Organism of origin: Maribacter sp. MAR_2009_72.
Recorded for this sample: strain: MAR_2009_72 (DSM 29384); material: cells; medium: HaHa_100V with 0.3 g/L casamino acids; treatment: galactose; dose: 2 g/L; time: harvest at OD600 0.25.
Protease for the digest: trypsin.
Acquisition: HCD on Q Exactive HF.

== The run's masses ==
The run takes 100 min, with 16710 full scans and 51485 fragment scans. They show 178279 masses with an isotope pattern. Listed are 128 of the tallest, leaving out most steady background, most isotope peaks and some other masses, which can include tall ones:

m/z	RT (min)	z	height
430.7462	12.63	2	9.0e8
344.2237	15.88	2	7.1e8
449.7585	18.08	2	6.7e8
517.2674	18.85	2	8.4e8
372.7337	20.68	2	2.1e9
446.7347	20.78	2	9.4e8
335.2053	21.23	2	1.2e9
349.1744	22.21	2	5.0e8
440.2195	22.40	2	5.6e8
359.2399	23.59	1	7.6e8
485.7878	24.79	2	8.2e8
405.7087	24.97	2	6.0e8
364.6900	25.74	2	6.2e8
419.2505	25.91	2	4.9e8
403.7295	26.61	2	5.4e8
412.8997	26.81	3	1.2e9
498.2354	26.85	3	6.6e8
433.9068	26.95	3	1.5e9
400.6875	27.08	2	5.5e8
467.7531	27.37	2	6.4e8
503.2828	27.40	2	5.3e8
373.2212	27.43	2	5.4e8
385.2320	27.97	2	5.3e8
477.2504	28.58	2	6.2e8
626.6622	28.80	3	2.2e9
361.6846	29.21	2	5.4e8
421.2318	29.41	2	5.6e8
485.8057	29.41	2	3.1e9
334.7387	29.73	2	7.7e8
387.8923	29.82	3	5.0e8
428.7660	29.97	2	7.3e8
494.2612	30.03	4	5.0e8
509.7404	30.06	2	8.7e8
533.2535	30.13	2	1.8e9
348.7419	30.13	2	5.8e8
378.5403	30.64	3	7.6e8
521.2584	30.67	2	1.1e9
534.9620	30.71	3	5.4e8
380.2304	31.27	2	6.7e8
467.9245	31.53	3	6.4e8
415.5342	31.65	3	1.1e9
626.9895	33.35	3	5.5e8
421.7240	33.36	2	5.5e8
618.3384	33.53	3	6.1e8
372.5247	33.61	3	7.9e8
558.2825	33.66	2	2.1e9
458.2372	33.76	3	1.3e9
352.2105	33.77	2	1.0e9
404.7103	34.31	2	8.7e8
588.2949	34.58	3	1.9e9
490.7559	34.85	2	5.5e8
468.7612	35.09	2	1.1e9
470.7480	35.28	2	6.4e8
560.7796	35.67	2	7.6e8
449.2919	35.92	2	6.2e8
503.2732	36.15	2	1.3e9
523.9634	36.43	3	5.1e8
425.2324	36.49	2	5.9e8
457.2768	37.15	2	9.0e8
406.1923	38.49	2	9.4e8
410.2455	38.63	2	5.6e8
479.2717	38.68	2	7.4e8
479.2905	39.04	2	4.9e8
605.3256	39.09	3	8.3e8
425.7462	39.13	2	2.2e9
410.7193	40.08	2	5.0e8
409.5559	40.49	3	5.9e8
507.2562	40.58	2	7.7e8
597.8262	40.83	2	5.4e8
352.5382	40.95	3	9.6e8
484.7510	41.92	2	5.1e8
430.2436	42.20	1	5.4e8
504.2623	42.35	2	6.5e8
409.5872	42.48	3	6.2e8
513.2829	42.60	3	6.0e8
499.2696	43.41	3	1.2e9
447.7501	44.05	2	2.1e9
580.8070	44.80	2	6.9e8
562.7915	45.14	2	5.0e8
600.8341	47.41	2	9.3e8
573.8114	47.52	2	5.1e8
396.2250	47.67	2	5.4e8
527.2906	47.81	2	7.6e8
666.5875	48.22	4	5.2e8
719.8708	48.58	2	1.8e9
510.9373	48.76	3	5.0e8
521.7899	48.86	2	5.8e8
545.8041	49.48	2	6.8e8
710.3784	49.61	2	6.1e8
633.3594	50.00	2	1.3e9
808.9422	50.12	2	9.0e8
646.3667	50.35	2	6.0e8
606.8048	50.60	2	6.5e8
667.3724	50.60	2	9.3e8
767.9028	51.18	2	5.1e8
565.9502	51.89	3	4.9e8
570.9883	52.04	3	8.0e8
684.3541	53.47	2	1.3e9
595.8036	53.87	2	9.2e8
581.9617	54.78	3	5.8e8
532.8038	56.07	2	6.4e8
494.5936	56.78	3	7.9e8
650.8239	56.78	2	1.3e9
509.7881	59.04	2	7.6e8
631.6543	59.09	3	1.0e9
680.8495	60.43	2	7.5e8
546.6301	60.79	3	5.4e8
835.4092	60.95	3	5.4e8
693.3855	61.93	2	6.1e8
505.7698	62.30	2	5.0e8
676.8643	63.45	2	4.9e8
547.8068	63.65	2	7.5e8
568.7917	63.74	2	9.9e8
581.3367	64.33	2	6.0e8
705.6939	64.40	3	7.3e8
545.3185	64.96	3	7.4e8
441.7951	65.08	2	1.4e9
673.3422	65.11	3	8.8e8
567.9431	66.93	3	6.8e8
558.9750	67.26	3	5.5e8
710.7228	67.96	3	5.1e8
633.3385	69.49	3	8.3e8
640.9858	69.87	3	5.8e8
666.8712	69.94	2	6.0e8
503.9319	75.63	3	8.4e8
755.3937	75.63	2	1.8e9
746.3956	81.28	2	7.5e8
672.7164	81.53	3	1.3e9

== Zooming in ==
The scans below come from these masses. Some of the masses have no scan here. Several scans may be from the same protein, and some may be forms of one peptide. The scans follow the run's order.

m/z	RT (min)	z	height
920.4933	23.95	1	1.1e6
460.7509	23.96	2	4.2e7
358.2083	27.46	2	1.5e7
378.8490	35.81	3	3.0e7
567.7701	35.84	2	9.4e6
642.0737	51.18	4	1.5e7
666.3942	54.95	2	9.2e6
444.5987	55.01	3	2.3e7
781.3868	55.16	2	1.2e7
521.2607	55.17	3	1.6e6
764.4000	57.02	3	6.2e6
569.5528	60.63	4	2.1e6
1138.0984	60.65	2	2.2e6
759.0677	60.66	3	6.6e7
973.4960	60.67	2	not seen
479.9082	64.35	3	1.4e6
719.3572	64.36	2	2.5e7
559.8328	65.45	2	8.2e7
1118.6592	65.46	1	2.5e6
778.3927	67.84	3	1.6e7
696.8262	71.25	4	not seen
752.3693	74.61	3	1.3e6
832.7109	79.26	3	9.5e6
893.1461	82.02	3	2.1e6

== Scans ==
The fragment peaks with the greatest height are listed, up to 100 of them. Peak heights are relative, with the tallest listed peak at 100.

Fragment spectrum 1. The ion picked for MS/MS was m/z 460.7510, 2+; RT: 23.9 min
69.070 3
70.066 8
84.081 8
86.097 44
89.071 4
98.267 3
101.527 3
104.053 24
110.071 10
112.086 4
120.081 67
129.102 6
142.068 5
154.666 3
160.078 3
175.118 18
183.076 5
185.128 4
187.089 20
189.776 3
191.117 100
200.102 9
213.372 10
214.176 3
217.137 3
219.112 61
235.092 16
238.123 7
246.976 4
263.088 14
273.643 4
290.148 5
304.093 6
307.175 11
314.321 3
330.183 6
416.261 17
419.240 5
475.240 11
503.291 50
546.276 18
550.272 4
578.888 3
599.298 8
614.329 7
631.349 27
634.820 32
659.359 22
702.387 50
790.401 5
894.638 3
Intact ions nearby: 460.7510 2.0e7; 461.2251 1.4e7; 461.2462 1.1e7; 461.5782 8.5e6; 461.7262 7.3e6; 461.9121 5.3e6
Interpretation: AFAQSGIAR
Confidence: secure, 99%
Fragment annotation: 175.118 -> y1, 416.261 -> y4, 503.291 -> y5, 631.349 -> y6, 702.387 -> y7, 219.112 -> b2, 290.148 -> b3, 614.329 -> y6-NH3, 307.175 -> y6-H2O++, 191.117 -> a2, 185.128 -> internal IA, 200.102 -> internal AQ, 86.097 -> imm. L/I, 112.086 -> imm. R-NH3, 120.081 -> imm. F
Probably co-isolated: MMLAHYR, charge 2, m/z 461.22; its peaks: 263.088 -> b2, 475.240 -> y3, 546.276 -> y4, 659.359 -> y5, 790.401 -> y6

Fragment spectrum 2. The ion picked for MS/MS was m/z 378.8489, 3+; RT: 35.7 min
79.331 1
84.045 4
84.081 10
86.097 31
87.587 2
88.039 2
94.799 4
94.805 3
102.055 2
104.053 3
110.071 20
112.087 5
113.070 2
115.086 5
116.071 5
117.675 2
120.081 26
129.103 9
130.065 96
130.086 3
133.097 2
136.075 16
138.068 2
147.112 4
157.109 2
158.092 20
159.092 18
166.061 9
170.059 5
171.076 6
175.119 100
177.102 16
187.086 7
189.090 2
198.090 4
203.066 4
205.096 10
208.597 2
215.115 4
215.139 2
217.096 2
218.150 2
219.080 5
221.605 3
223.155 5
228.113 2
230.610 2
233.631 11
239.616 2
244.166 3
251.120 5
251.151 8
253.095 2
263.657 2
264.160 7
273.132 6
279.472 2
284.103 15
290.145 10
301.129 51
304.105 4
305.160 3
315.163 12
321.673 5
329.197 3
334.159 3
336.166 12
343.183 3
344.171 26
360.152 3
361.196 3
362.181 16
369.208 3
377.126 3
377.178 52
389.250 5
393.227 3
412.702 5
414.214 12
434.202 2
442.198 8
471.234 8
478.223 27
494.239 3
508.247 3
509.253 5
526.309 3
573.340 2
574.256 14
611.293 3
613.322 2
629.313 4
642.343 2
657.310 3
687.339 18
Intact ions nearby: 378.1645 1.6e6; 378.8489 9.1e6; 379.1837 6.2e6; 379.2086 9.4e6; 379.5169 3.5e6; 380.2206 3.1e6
Interpretation: YHLGWTSDR
Confidence: secure, 99%
From: oxoglutarate dehydrogenase (succinyl-transferring) (CJ263_04480, A0A223V2B4, Maribacter cobaltidurans)
Fragment annotation: 175.119 -> y1, 290.145 -> y2, 377.178 -> y3, 189.090 -> y3++, 478.223 -> y4, 239.616 -> y4++, 301.129 -> b2, 414.214 -> b3, 471.234 -> b4, 657.310 -> b5, 157.109 -> y1-H2O, 158.092 -> y1-NH3, 360.152 -> y3-NH3, 230.610 -> y4-H2O++, 273.132 -> a2, 203.066 -> internal SD, 223.155 -> internal HL-CO, 251.151 -> internal HL, 86.097 -> imm. L/I, 88.039 -> imm. D, 110.071 -> imm. H, 112.087 -> imm. R-NH3, 136.075 -> imm. Y, 159.092 -> imm. W

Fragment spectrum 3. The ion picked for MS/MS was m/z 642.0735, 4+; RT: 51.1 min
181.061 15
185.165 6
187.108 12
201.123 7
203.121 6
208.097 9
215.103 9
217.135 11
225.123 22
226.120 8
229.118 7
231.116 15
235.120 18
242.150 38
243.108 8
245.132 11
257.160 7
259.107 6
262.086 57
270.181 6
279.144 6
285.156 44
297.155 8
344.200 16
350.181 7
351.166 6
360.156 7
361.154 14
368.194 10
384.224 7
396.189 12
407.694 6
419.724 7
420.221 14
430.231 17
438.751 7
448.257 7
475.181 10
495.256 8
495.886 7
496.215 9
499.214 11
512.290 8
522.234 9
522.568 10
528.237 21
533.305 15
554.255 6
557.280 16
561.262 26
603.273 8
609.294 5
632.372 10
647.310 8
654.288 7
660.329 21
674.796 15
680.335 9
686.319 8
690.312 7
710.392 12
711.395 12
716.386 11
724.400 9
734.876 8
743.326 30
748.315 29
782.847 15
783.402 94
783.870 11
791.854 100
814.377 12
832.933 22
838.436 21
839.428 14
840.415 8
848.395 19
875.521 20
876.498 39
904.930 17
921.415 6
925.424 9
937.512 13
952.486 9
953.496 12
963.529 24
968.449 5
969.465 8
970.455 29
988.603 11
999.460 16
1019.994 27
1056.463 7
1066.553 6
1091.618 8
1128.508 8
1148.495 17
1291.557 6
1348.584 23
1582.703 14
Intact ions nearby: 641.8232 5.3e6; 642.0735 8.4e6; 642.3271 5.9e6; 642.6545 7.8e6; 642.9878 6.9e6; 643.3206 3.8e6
Interpretation: LQNGLVMLLPHGYEGQGAEHSSAR selected as M+1
Confidence: probable, 95%
Next best: LQN[Deamidated]GLVMLLPHGYEGQGAEHSSAR - outside chance, 5%
The 1 Da shift has two readings: isotope or deamidation.
From: oxoglutarate dehydrogenase (succinyl-transferring) (CJ263_04480, A0A223V2B4, Maribacter cobaltidurans)
Fragment annotation under the best match: 420.221 -> y4, 557.280 -> y5, 279.144 -> y5++, 686.319 -> y6, 814.377 -> y8, 407.694 -> y8++, 999.460 -> y10, 1128.508 -> y11, 1291.557 -> y12, 1348.584 -> y13, 674.796 -> y13++, 743.326 -> y14++, 495.886 -> y14+++, 1582.703 -> y15, 791.854 -> y15++, 528.237 -> y15+++, 848.395 -> y16++, 904.930 -> y17++, 970.455 -> y18++, 647.310 -> y18+++, 1019.994 -> y19++, 680.335 -> y19+++, 242.150 -> b2, 783.402 -> b14++, 925.424 -> y9-NH3, 782.847 -> y15-H2O++, 225.123 -> b2-NH3, 396.189 -> b4-NH3, 203.121 -> internal VM-CO, 217.135 -> internal ML-CO, 231.116 -> internal VM, 235.120 -> internal PH, 243.108 -> internal QN, 245.132 -> internal ML, 270.181 -> internal GLV, 285.156 -> internal NGL, 344.200 -> internal LVM, 384.224 -> internal NGLV

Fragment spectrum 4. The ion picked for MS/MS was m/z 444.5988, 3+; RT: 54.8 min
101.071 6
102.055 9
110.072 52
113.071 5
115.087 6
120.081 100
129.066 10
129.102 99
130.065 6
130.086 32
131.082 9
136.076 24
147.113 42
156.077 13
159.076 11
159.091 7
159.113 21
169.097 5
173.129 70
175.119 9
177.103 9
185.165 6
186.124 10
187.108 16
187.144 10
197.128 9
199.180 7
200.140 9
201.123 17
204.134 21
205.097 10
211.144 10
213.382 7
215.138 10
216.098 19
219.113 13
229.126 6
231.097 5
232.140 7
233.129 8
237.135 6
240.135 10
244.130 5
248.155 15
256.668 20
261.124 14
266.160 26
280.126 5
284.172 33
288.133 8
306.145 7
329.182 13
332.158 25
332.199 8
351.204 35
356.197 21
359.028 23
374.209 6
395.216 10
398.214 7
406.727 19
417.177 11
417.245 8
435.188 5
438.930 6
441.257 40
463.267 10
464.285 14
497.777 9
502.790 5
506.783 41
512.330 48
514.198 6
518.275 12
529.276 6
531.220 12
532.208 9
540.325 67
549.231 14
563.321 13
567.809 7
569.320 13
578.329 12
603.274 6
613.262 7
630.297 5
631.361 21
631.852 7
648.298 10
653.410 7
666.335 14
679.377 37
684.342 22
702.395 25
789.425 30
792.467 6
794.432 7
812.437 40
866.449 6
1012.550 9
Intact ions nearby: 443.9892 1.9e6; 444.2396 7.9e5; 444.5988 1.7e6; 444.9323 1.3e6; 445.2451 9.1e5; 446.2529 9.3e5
Interpretation: GRLNVLTNIFGK
Confidence: secure, 99%
From: oxoglutarate dehydrogenase (succinyl-transferring) (CJ263_04480, A0A223V2B4, Maribacter cobaltidurans)
Fragment annotation: 147.113 -> y1, 204.134 -> y2, 351.204 -> y3, 464.285 -> y4, 578.329 -> y5, 679.377 -> y6, 792.467 -> y7, 441.257 -> b4, 540.325 -> b5, 653.410 -> b6, 129.102 -> y1-H2O, 130.086 -> y1-NH3, 186.124 -> y2-H2O, 187.108 -> y2-NH3, 512.330 -> a5, 329.182 -> internal LTN, 120.081 -> imm. F
Probably co-isolated: FGTENVISIKDWVHK, charge 4, m/z 443.99; its peaks: 205.097 -> b2, 284.172 -> y2, 306.145 -> b3, 435.188 -> b4, 549.231 -> b5, 569.320 -> y4, 648.298 -> b6, 684.342 -> y5, 812.437 -> y6

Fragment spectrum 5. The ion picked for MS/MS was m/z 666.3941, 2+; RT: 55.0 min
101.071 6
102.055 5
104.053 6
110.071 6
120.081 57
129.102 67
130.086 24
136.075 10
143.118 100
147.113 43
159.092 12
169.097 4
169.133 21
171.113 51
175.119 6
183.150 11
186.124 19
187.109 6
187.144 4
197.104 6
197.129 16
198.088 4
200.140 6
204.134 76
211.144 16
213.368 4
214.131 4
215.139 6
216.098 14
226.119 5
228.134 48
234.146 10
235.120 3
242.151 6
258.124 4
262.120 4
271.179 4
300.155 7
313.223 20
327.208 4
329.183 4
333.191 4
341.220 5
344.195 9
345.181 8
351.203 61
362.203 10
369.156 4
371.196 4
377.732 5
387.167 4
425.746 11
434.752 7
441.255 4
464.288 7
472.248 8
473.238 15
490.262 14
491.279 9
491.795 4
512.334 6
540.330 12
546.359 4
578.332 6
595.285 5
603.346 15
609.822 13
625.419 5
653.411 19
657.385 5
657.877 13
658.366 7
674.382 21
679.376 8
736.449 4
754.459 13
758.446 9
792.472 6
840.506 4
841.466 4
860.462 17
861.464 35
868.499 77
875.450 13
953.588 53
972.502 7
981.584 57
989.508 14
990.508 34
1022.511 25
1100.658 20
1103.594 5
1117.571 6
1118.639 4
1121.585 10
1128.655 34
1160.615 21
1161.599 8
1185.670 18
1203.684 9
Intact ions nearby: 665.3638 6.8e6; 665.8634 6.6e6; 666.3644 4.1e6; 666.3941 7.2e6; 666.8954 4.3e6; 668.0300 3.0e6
Same neutral mass as scan 4, at another charge and at about the same time. Shared peaks include scan 4's b6, y1, y2, y3, y4, y5, y6 and y7.
Interpretation: GRLNVLTNIFGK
Confidence: secure, 99%
From: oxoglutarate dehydrogenase (succinyl-transferring) (CJ263_04480, A0A223V2B4, Maribacter cobaltidurans)
Fragment annotation: 147.113 -> y1, 204.134 -> y2, 351.203 -> y3, 464.288 -> y4, 578.332 -> y5, 679.376 -> y6, 792.472 -> y7, 214.131 -> b2, 441.255 -> b4, 540.330 -> b5, 653.411 -> b6, 754.459 -> b7, 377.732 -> b7++, 868.499 -> b8, 434.752 -> b8++, 981.584 -> b9, 1128.655 -> b10, 1185.670 -> b11, 129.102 -> y1-H2O, 130.086 -> y1-NH3, 186.124 -> y2-H2O, 187.109 -> y2-NH3, 333.191 -> y3-H2O, 1100.658 -> y10-H2O, 197.104 -> b2-NH3, 736.449 -> b7-H2O, 425.746 -> b8-H2O++, 512.334 -> a5, 625.419 -> a6, 840.506 -> a8, 953.588 -> a9, 657.385 -> p-H2O++, 657.877 -> p-NH3++, 329.183 -> internal LTN, 120.081 -> imm. F

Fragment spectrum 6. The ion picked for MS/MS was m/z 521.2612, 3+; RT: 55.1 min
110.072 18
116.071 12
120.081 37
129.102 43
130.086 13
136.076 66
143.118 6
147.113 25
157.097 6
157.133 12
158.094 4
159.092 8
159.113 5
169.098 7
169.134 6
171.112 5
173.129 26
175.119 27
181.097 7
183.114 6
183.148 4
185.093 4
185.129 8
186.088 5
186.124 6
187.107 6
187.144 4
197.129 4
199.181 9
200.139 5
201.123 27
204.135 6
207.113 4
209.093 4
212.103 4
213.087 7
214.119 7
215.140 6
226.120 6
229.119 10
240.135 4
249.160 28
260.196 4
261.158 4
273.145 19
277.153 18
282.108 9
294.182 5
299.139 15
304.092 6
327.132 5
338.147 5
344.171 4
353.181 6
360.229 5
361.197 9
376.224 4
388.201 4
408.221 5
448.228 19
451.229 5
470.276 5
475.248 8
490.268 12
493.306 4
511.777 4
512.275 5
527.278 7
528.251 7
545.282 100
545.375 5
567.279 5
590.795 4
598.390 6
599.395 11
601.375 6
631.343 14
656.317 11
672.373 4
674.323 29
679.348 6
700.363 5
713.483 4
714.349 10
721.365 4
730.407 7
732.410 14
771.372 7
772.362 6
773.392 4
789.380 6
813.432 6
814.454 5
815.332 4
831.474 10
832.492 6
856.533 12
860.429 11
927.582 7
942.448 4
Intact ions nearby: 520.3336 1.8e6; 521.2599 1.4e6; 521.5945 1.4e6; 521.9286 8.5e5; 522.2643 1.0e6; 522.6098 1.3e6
Interpretation: YLVNPDSVEPSWR
Confidence: secure, 99%
From: a variant or close relative of oxoglutarate dehydrogenase (succinyl-transferring) (CJ263_04480, A0A223V2B4, Maribacter cobaltidurans)
Fragment annotation: 175.119 -> y1, 361.197 -> y2, 448.228 -> y3, 545.282 -> y4, 273.145 -> y4++, 674.323 -> y5, 773.392 -> y6, 860.429 -> y7, 277.153 -> b2, 376.224 -> b3, 490.268 -> b4, 789.380 -> b7, 158.094 -> y1-NH3, 344.171 -> y2-NH3, 527.278 -> y4-H2O, 528.251 -> y4-NH3, 656.317 -> y5-H2O, 771.372 -> b7-H2O, 772.362 -> b7-NH3, 249.160 -> a2, 327.132 -> internal NPD, 136.076 -> imm. Y, 159.092 -> imm. W

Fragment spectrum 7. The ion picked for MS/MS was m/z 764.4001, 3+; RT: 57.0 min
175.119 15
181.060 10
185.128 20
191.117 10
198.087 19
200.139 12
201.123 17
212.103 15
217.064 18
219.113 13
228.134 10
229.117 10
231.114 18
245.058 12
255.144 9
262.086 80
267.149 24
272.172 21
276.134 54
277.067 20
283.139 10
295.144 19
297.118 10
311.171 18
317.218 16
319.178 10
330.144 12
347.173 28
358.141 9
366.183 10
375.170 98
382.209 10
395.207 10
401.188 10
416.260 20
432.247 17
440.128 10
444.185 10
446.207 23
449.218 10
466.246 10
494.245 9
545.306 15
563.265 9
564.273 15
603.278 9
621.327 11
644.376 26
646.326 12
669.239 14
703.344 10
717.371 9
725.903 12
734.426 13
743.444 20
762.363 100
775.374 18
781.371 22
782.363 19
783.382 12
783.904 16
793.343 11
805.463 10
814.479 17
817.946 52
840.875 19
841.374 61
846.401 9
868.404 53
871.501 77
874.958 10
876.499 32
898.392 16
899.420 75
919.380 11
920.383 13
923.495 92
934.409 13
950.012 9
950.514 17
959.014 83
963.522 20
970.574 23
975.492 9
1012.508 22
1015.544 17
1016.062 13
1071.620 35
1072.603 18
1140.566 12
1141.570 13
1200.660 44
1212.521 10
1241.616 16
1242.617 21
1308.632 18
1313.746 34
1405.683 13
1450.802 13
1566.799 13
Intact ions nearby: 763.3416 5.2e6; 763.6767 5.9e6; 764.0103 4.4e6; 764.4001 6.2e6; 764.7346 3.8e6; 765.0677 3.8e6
Interpretation: M[Oxidation]NIAPNPSHLETVGAVVEGIAR
Confidence: secure, 99%
From: oxoglutarate dehydrogenase (succinyl-transferring) (CJ263_04480, A0A223V2B4, Maribacter cobaltidurans)
Fragment annotation: 175.119 -> y1, 416.260 -> y4, 545.306 -> y5, 644.376 -> y6, 743.444 -> y7, 814.479 -> y8, 871.501 -> y9, 970.574 -> y10, 1071.620 -> y11, 1200.660 -> y12, 1313.746 -> y13, 1450.802 -> y14, 725.903 -> y14++, 817.946 -> y16++, 874.958 -> y17++, 923.495 -> y18++, 959.014 -> y19++, 1015.544 -> y20++, 262.086 -> b2, 375.170 -> b3, 446.207 -> b4, 950.012 -> y19-H2O++, 198.087 -> b2-CH4SO, 245.058 -> b2-NH3, 311.171 -> b3-CH4SO, 358.141 -> b3-NH3, 382.209 -> b4-CH4SO, 347.173 -> a3, 185.128 -> internal IA, 200.139 -> internal NI-CO, 201.123 -> internal TV, 212.103 -> internal PN, 228.134 -> internal NI, 229.117 -> internal VE, 283.139 -> internal APN, 950.514 -> y19-H2O++ isotope

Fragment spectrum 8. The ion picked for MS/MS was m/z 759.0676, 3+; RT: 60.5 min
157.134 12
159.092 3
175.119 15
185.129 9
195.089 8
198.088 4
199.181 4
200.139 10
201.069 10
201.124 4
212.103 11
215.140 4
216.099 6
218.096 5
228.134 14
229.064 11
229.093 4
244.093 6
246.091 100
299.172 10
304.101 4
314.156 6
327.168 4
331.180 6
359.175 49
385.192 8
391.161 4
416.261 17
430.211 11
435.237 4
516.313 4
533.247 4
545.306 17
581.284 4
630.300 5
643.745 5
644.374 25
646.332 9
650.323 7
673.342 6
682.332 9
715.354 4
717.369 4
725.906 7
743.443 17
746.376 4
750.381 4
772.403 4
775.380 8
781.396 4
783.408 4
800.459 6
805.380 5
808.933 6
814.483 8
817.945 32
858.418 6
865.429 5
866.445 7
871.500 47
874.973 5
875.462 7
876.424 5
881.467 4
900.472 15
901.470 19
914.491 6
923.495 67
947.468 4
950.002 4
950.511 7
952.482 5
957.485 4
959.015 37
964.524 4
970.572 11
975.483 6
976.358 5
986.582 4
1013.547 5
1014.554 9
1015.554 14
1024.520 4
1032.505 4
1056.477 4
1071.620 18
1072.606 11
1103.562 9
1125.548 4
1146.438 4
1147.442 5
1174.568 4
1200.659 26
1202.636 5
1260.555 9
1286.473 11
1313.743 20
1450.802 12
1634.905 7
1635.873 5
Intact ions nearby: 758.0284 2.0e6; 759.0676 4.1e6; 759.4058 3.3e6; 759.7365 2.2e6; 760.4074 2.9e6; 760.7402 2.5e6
Compared with scan 7, this peptide measures about 16.00 Da lighter. The peaks in common include scan 7's y13, y14, y14++, y16++, y17++, y18++, y19++ and y20++. Moved by the same mass: scan 7's b2 to 246.091, b3 to 359.175, b4 to 430.211.
Interpretation: MNIAPNPSHLETVGAVVEGIAR
Confidence: secure, 99%
From: oxoglutarate dehydrogenase (succinyl-transferring) (CJ263_04480, A0A223V2B4, Maribacter cobaltidurans)
Fragment annotation: 175.119 -> y1, 416.261 -> y4, 545.306 -> y5, 644.374 -> y6, 743.443 -> y7, 814.483 -> y8, 871.500 -> y9, 970.572 -> y10, 1071.620 -> y11, 1200.659 -> y12, 1313.743 -> y13, 1450.802 -> y14, 725.906 -> y14++, 817.945 -> y16++, 874.973 -> y17++, 923.495 -> y18++, 959.015 -> y19++, 1015.554 -> y20++, 246.091 -> b2, 359.175 -> b3, 430.211 -> b4, 914.491 -> y18-H2O++, 950.002 -> y19-H2O++, 950.511 -> y19-NH3++, 229.064 -> b2-NH3, 218.096 -> a2, 331.180 -> a3, 157.134 -> internal IA-CO, 185.129 -> internal IA, 200.139 -> internal NI-CO, 201.124 -> internal TV, 212.103 -> internal PN, 228.134 -> internal NI, 299.172 -> internal NIA, 435.237 -> internal PSHL, 533.247 -> internal PNPSH, 646.332 -> internal PNPSHL

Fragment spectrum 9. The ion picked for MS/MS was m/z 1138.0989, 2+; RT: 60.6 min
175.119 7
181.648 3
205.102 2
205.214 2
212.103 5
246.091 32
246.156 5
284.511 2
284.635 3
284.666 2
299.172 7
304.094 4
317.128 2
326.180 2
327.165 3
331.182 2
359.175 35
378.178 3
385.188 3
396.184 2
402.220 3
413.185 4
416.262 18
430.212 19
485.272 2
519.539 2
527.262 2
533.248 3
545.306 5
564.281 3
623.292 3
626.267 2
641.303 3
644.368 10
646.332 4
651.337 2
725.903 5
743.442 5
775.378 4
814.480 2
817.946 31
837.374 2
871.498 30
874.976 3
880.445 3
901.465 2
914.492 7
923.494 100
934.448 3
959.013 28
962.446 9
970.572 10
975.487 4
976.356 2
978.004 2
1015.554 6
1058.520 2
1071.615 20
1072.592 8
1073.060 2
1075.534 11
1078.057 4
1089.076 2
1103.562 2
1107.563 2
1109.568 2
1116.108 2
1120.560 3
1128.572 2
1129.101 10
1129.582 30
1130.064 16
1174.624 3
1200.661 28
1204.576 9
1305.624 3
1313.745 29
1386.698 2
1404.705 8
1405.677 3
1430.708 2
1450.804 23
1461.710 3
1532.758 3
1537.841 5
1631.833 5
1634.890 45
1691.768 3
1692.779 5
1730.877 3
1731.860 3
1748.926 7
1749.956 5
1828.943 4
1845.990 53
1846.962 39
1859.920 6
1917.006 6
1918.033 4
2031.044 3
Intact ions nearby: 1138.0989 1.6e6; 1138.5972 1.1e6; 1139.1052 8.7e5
Same neutral mass as scan 8, at another charge and at about the same time. Recurring here: that scan's y13, y14, y14++, y16++, y17++, y18++, y19++ and y20++.
Interpretation: MNIAPNPSHLETVGAVVEGIAR
Confidence: secure, 99%
From: oxoglutarate dehydrogenase (succinyl-transferring) (CJ263_04480, A0A223V2B4, Maribacter cobaltidurans)
Fragment annotation: 175.119 -> y1, 246.156 -> y2, 416.262 -> y4, 545.306 -> y5, 644.368 -> y6, 743.442 -> y7, 814.480 -> y8, 871.498 -> y9, 970.572 -> y10, 1071.615 -> y11, 1200.661 -> y12, 1313.745 -> y13, 1450.804 -> y14, 725.903 -> y14++, 1537.841 -> y15, 1634.890 -> y16, 817.946 -> y16++, 1748.926 -> y17, 874.976 -> y17++, 1845.990 -> y18, 923.494 -> y18++, 1917.006 -> y19, 959.013 -> y19++, 1015.554 -> y20++, 1072.592 -> y21++, 246.091 -> b2, 359.175 -> b3, 430.212 -> b4, 527.262 -> b5, 641.303 -> b6, 962.446 -> b9, 1075.534 -> b10, 1204.576 -> b11, 1305.624 -> b12, 1404.705 -> b13, 1461.710 -> b14, 1532.758 -> b15, 1631.833 -> b16, 1730.877 -> b17, 1859.920 -> b18, 1828.943 -> y18-NH3, 914.492 -> y18-H2O++, 413.185 -> b4-NH3, 623.292 -> b6-H2O, 1058.520 -> b10-NH3, 1386.698 -> b13-H2O, 331.182 -> a3, 402.220 -> a4, 1129.101 -> p-H2O++, 1129.582 -> p-NH3++, 212.103 -> internal PN, 299.172 -> internal NIA, 533.248 -> internal PNPSH, 564.281 -> internal PSHLE, 646.332 -> internal PNPSHL

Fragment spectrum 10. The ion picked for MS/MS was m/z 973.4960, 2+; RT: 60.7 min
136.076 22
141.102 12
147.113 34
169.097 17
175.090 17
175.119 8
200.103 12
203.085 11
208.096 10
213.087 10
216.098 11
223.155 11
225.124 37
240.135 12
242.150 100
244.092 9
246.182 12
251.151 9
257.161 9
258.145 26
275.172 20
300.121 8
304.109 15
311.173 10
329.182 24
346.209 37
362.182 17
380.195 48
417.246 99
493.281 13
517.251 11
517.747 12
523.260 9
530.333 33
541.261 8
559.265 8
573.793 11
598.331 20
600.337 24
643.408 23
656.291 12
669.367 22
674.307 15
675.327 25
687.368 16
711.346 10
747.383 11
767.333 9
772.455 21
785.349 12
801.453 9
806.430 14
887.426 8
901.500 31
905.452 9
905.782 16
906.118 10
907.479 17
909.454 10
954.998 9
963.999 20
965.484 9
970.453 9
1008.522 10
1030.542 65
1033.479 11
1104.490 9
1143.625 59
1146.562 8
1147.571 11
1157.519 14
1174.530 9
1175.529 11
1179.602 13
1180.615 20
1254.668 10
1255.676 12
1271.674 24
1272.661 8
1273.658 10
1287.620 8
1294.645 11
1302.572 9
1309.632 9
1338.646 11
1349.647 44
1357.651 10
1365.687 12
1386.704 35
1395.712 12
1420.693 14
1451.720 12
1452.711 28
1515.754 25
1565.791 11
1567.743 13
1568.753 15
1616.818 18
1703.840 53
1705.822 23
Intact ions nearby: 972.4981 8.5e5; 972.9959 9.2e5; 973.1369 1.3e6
Interpretation: LQSTEDQLEEELIAAQK selected as M+1
Confidence: secure, 99%
Fragment annotation: 147.113 -> y1, 275.172 -> y2, 346.209 -> y3, 417.246 -> y4, 530.333 -> y5, 643.408 -> y6, 772.455 -> y7, 901.500 -> y8, 1030.542 -> y9, 1143.625 -> y10, 1271.674 -> y11, 1386.704 -> y12, 1515.754 -> y13, 1616.818 -> y14, 1703.840 -> y15, 242.150 -> b2, 329.182 -> b3, 559.265 -> b5, 674.307 -> b6, 1302.572 -> b11, 257.161 -> y2-H2O, 258.145 -> y2-NH3, 1254.668 -> y11-NH3, 225.124 -> b2-NH3, 311.173 -> b3-H2O, 541.261 -> b5-H2O, 656.291 -> b6-H2O, 963.999 -> p-H2O++, 200.103 -> internal AQ, 216.098 -> internal QS, 244.092 -> internal DQ, 1255.676 -> y11-NH3 isotope

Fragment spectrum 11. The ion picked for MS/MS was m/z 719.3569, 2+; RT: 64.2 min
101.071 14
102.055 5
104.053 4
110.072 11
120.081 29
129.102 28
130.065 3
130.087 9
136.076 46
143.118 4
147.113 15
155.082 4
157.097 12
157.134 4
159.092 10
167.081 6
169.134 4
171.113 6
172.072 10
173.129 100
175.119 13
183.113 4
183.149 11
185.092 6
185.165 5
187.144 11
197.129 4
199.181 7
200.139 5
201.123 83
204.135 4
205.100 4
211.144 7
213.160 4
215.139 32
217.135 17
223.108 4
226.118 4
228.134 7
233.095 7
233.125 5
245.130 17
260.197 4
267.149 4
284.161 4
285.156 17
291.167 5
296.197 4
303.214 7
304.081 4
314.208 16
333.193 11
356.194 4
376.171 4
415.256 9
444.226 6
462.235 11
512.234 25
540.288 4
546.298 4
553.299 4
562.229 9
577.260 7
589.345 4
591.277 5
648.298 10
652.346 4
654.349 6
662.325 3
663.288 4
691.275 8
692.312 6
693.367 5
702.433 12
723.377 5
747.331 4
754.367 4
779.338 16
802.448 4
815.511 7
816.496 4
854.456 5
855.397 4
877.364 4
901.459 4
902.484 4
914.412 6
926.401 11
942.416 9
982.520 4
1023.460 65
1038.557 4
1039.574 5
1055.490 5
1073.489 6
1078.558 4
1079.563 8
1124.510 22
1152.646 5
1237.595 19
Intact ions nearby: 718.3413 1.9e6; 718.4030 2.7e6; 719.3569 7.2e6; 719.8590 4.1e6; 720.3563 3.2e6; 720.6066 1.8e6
Interpretation: TVITPFMADEWK
Confidence: secure, 99%
From: oxoglutarate dehydrogenase (succinyl-transferring) (CJ263_04480, A0A223V2B4, Maribacter cobaltidurans)
Fragment annotation: 147.113 -> y1, 333.193 -> y2, 462.235 -> y3, 577.260 -> y4, 648.298 -> y5, 779.338 -> y6, 926.401 -> y7, 1023.460 -> y8, 512.234 -> y8++, 1124.510 -> y9, 1237.595 -> y10, 201.123 -> b2, 314.208 -> b3, 415.256 -> b4, 129.102 -> y1-H2O, 130.087 -> y1-NH3, 444.226 -> y3-H2O, 183.113 -> b2-H2O, 296.197 -> b3-H2O, 173.129 -> a2, 185.165 -> internal VI-CO, 187.144 -> internal IT-CO, 197.129 -> internal IT-H2O, 213.160 -> internal VI, 215.139 -> internal IT, 217.135 -> internal PF-CO, 245.130 -> internal PF, 376.171 -> internal PFM, 562.229 -> internal PFMAD, 691.275 -> internal PFMADE, 102.055 -> imm. E, 104.053 -> imm. M, 120.081 -> imm. F, 159.092 -> imm. W

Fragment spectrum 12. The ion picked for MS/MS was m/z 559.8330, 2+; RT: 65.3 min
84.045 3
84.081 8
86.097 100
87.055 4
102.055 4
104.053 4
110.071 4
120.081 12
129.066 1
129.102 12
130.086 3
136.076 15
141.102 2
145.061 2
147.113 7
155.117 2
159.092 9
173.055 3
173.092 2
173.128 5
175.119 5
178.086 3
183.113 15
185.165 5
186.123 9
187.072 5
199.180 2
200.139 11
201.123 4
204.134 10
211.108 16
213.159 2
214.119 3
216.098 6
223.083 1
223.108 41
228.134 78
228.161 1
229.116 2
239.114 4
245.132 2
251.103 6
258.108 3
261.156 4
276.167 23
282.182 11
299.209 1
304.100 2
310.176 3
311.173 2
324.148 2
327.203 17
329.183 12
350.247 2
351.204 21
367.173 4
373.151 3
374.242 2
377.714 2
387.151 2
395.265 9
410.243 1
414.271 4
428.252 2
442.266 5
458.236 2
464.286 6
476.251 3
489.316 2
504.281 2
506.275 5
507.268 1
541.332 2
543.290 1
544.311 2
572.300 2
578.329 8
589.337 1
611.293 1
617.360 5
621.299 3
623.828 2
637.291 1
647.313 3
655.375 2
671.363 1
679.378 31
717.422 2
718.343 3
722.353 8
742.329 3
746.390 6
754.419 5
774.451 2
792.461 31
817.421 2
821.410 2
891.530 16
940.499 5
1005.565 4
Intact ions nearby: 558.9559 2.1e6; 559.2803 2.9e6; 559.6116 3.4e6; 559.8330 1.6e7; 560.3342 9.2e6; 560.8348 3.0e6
Compared with scan 5, this peptide measures about 213.12 Da lighter. Shared peaks include that scan's y1, y2, y3, y4, y5, y6 and y7. Shifted by that mass: scan 5's b4 to 228.134 (b2 here), b5 to 327.203 (b3 here), b7 to 541.332 (b5 here), b8 to 655.375 (b6 here).
Interpretation: LNVLTNIFGK
Confidence: secure, 99%
From: oxoglutarate dehydrogenase (succinyl-transferring) (CJ263_04480, A0A223V2B4, Maribacter cobaltidurans)
Fragment annotation: 147.113 -> y1, 204.134 -> y2, 351.204 -> y3, 464.286 -> y4, 578.329 -> y5, 679.378 -> y6, 792.461 -> y7, 891.530 -> y8, 1005.565 -> y9, 228.134 -> b2, 327.203 -> b3, 541.332 -> b5, 655.375 -> b6, 129.102 -> y1-H2O, 130.086 -> y1-NH3, 186.123 -> y2-H2O, 774.451 -> y7-H2O, 211.108 -> b2-NH3, 310.176 -> b3-NH3, 200.139 -> a2, 299.209 -> a3, 185.165 -> internal VL-CO, 213.159 -> internal VL, 214.119 -> internal NV, 216.098 -> internal TN, 311.173 -> internal LTN-H2O, 329.183 -> internal LTN, 428.252 -> internal NVLT, 442.266 -> internal LTNI, 476.251 -> internal TNIF, 84.081 -> imm. K-NH3, 86.097 -> imm. L/I, 87.055 -> imm. N, 120.081 -> imm. F

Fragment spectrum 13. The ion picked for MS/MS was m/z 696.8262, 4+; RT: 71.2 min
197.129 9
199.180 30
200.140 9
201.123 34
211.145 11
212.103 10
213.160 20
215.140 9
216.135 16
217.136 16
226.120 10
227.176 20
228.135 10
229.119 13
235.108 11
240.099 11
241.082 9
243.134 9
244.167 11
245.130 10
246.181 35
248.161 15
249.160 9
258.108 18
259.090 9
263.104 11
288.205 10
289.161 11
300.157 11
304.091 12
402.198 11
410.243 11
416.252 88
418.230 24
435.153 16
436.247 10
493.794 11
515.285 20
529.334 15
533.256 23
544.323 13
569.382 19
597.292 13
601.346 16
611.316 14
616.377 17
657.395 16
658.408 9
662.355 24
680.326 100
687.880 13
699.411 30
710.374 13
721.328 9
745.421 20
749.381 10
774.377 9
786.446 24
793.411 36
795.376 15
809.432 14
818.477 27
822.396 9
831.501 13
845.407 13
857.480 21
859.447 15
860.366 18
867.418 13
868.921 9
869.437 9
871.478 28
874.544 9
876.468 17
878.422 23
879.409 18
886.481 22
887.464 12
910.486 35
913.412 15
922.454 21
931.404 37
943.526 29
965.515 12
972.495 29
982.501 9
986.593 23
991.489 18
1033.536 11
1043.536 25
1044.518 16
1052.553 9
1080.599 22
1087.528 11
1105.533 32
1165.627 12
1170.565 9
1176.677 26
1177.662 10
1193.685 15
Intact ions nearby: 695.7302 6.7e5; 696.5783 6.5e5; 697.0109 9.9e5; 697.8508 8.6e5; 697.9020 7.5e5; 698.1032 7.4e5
Interpretation: SAKDIFSEFDGKDYEQEIFDGDVK selected as M+2
Confidence: secure, 98%
From: oxoglutarate dehydrogenase (succinyl-transferring) (CJ263_04480, A0A223V2B4, Maribacter cobaltidurans)
Fragment annotation: 246.181 -> y2, 418.230 -> y4, 533.256 -> y5, 680.326 -> y6, 793.411 -> y7, 922.454 -> y8, 879.409 -> y15++, 402.198 -> b4, 515.285 -> b5, 662.355 -> b6, 749.381 -> b7, 878.422 -> b8

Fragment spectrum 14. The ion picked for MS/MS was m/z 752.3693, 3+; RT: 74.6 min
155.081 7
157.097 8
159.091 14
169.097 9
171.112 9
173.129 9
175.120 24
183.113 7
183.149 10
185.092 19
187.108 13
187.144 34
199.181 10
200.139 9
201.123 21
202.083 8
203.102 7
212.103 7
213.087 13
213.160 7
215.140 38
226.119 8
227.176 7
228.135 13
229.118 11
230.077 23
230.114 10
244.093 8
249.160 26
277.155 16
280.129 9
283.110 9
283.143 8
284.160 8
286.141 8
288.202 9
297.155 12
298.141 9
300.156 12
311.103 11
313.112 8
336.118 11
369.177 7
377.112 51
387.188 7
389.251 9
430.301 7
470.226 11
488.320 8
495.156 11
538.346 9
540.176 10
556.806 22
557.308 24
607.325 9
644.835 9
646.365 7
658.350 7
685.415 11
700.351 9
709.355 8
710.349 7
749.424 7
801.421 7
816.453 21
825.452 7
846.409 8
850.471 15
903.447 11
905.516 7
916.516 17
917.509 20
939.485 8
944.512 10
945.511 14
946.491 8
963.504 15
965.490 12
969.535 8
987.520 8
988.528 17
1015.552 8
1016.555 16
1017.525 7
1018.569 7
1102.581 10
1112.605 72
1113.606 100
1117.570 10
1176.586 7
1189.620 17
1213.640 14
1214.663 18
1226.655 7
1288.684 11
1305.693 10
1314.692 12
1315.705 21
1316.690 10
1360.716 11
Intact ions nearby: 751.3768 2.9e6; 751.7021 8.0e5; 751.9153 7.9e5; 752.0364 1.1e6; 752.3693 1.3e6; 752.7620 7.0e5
Interpretation: DNM[Oxidation]YIADVTTPAQMFHILR selected as M+3
Confidence: secure, 99%
From: oxoglutarate dehydrogenase (succinyl-transferring) (CJ263_04480, A0A223V2B4, Maribacter cobaltidurans)
Fragment annotation: 175.120 -> y1, 288.202 -> y2, 538.346 -> y4, 685.415 -> y5, 816.453 -> y6, 944.512 -> y7, 1015.552 -> y8, 1112.605 -> y9, 556.806 -> y9++, 1213.640 -> y10, 607.325 -> y10++, 1314.692 -> y11, 230.077 -> b2, 377.112 -> b3, 540.176 -> b4, 313.112 -> b3-CH4SO, 202.083 -> a2, 286.141 -> internal ADV, 297.155 -> internal PAQ, 300.156 -> internal IAD, 387.188 -> internal ADVT, 557.308 -> y9++ isotope, 945.511 -> y7 isotope, 1016.555 -> y8 isotope, 1113.606 -> y9 isotope, 1315.705 -> y11 isotope

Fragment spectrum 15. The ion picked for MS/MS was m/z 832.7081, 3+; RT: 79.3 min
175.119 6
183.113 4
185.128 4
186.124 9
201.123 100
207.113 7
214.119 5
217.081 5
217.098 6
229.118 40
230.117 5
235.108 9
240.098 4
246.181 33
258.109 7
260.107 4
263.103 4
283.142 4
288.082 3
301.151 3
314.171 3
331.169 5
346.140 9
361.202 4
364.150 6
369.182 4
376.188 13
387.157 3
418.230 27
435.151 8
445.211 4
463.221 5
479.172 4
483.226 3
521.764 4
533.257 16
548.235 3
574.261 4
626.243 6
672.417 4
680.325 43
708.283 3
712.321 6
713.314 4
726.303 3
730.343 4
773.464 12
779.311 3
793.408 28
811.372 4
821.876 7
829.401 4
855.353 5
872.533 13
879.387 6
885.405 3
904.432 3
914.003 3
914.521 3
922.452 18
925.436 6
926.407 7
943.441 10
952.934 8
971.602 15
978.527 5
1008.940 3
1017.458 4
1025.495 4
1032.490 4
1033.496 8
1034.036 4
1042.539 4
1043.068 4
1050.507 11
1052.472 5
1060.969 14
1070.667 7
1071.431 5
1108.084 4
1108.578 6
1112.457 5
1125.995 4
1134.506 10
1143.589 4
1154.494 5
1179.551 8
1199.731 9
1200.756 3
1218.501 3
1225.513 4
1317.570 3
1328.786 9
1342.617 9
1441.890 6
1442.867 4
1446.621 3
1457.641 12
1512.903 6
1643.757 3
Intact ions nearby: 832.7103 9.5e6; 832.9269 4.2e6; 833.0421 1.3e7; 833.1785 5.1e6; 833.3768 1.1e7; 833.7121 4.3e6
Interpretation: DIFSEFDGKDYEQEIFDGDVK
Confidence: secure, 99%
From: oxoglutarate dehydrogenase (succinyl-transferring) (CJ263_04480, A0A223V2B4, Maribacter cobaltidurans)
Fragment annotation: 246.181 -> y2, 418.230 -> y4, 533.257 -> y5, 680.325 -> y6, 793.408 -> y7, 922.452 -> y8, 1050.507 -> y9, 1179.551 -> y10, 1342.617 -> y11, 1457.641 -> y12, 821.876 -> y14++, 879.387 -> y15++, 952.934 -> y16++, 1017.458 -> y17++, 1060.969 -> y18++, 1134.506 -> y19++, 229.118 -> b2, 376.188 -> b3, 463.221 -> b4, 1154.494 -> b10, 1317.570 -> b11, 1446.621 -> b12, 904.432 -> y8-H2O, 1032.490 -> y9-H2O, 1033.496 -> y9-NH3, 1008.940 -> y17-NH3++, 1052.472 -> y18-NH3++, 1125.995 -> y19-NH3++, 445.211 -> b4-H2O, 201.123 -> a2, 186.124 -> internal GK, 207.113 -> internal FS-CO, 217.081 -> internal SE, 217.098 -> internal FS-H2O, 235.108 -> internal FS, 240.098 -> internal EQ-H2O, 258.109 -> internal EQ, 263.103 -> internal FD, 288.082 -> internal DGD, 301.151 -> internal DGK, 346.140 -> internal FSE-H2O, 364.150 -> internal FSE, 435.151 -> internal FDGD

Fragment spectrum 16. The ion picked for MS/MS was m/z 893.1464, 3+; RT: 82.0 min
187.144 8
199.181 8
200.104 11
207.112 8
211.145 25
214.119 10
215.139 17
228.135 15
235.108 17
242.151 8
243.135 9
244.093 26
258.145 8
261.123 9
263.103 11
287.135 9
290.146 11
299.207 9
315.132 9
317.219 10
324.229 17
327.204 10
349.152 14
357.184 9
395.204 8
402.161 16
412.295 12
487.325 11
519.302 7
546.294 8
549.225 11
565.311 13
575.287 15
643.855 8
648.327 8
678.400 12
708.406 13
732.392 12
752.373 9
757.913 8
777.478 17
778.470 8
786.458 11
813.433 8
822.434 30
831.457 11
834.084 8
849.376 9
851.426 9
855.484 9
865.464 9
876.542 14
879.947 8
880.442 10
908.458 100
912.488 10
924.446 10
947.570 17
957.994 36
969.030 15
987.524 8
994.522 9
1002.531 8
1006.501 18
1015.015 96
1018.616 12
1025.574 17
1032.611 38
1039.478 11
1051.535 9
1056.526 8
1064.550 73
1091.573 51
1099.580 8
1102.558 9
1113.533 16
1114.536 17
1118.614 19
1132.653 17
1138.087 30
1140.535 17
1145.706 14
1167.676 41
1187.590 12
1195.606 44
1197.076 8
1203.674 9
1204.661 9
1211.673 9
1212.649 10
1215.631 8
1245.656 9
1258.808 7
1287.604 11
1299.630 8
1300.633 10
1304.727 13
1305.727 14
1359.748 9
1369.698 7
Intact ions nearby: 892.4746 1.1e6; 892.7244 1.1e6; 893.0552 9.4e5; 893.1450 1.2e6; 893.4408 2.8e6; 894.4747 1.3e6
Interpretation: AQYNEILGLAENNLNAAVVLAVGYR selected as M+2
Confidence: probable, 85%
Next best: another sequence or form - outside chance, 15%
Fragment annotation: 395.204 -> y3, 565.311 -> y5, 678.400 -> y6, 876.542 -> y8, 947.570 -> y9, 1018.616 -> y10, 1132.653 -> y11, 200.104 -> b2, 1002.531 -> b9, 1056.526 -> b10-NH3, 1299.630 -> b12-NH3, 1300.633 -> b12-NH3 isotope

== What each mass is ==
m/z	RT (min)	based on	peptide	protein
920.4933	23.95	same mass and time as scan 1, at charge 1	AFAQSGIAR	-
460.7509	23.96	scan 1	AFAQSGIAR	-
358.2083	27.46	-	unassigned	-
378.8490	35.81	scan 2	YHLGWTSDR	oxoglutarate dehydrogenase (succinyl-transferring) (A0A223V2B4)
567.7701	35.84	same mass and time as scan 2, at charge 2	YHLGWTSDR	oxoglutarate dehydrogenase (succinyl-transferring) (A0A223V2B4)
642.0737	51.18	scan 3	LQNGLVMLLPHGYEGQGAEHSSAR selected as M+1	oxoglutarate dehydrogenase (succinyl-transferring) (A0A223V2B4)
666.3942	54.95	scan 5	GRLNVLTNIFGK	oxoglutarate dehydrogenase (succinyl-transferring) (A0A223V2B4)
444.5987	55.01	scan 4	GRLNVLTNIFGK	oxoglutarate dehydrogenase (succinyl-transferring) (A0A223V2B4)
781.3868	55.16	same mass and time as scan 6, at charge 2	YLVNPDSVEPSWR	a variant or close relative of oxoglutarate dehydrogenase (succinyl-transferring) (A0A223V2B4)
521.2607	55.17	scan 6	YLVNPDSVEPSWR	a variant or close relative of oxoglutarate dehydrogenase (succinyl-transferring) (A0A223V2B4)
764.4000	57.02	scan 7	M[Oxidation]NIAPNPSHLETVGAVVEGIAR	oxoglutarate dehydrogenase (succinyl-transferring) (A0A223V2B4)
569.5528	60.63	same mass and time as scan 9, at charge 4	MNIAPNPSHLETVGAVVEGIAR	oxoglutarate dehydrogenase (succinyl-transferring) (A0A223V2B4)
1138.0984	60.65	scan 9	MNIAPNPSHLETVGAVVEGIAR	oxoglutarate dehydrogenase (succinyl-transferring) (A0A223V2B4)
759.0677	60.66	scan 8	MNIAPNPSHLETVGAVVEGIAR	oxoglutarate dehydrogenase (succinyl-transferring) (A0A223V2B4)
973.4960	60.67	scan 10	LQSTEDQLEEELIAAQK selected as M+1	-
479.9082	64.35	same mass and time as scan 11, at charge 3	TVITPFMADEWK	oxoglutarate dehydrogenase (succinyl-transferring) (A0A223V2B4)
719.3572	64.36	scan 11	TVITPFMADEWK	oxoglutarate dehydrogenase (succinyl-transferring) (A0A223V2B4)
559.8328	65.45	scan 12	LNVLTNIFGK	oxoglutarate dehydrogenase (succinyl-transferring) (A0A223V2B4)
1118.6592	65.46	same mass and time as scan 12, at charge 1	LNVLTNIFGK	oxoglutarate dehydrogenase (succinyl-transferring) (A0A223V2B4)
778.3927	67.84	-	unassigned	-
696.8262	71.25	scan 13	SAKDIFSEFDGKDYEQEIFDGDVK selected as M+2	oxoglutarate dehydrogenase (succinyl-transferring) (A0A223V2B4)
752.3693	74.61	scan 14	DNM[Oxidation]YIADVTTPAQMFHILR selected as M+3	oxoglutarate dehydrogenase (succinyl-transferring) (A0A223V2B4)
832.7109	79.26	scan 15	DIFSEFDGKDYEQEIFDGDVK	oxoglutarate dehydrogenase (succinyl-transferring) (A0A223V2B4)
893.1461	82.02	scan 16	AQYNEILGLAENNLNAAVVLAVGYR selected as M+2	-

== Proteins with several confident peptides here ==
- Scans 2, 3, 4, 5, 6, 7, 8, 9, 11, 12, 13, 14 and 15: 10 peptides of oxoglutarate dehydrogenase (succinyl-transferring) (CJ263_04480, A0A223V2B4, Maribacter cobaltidurans) or of its close relatives.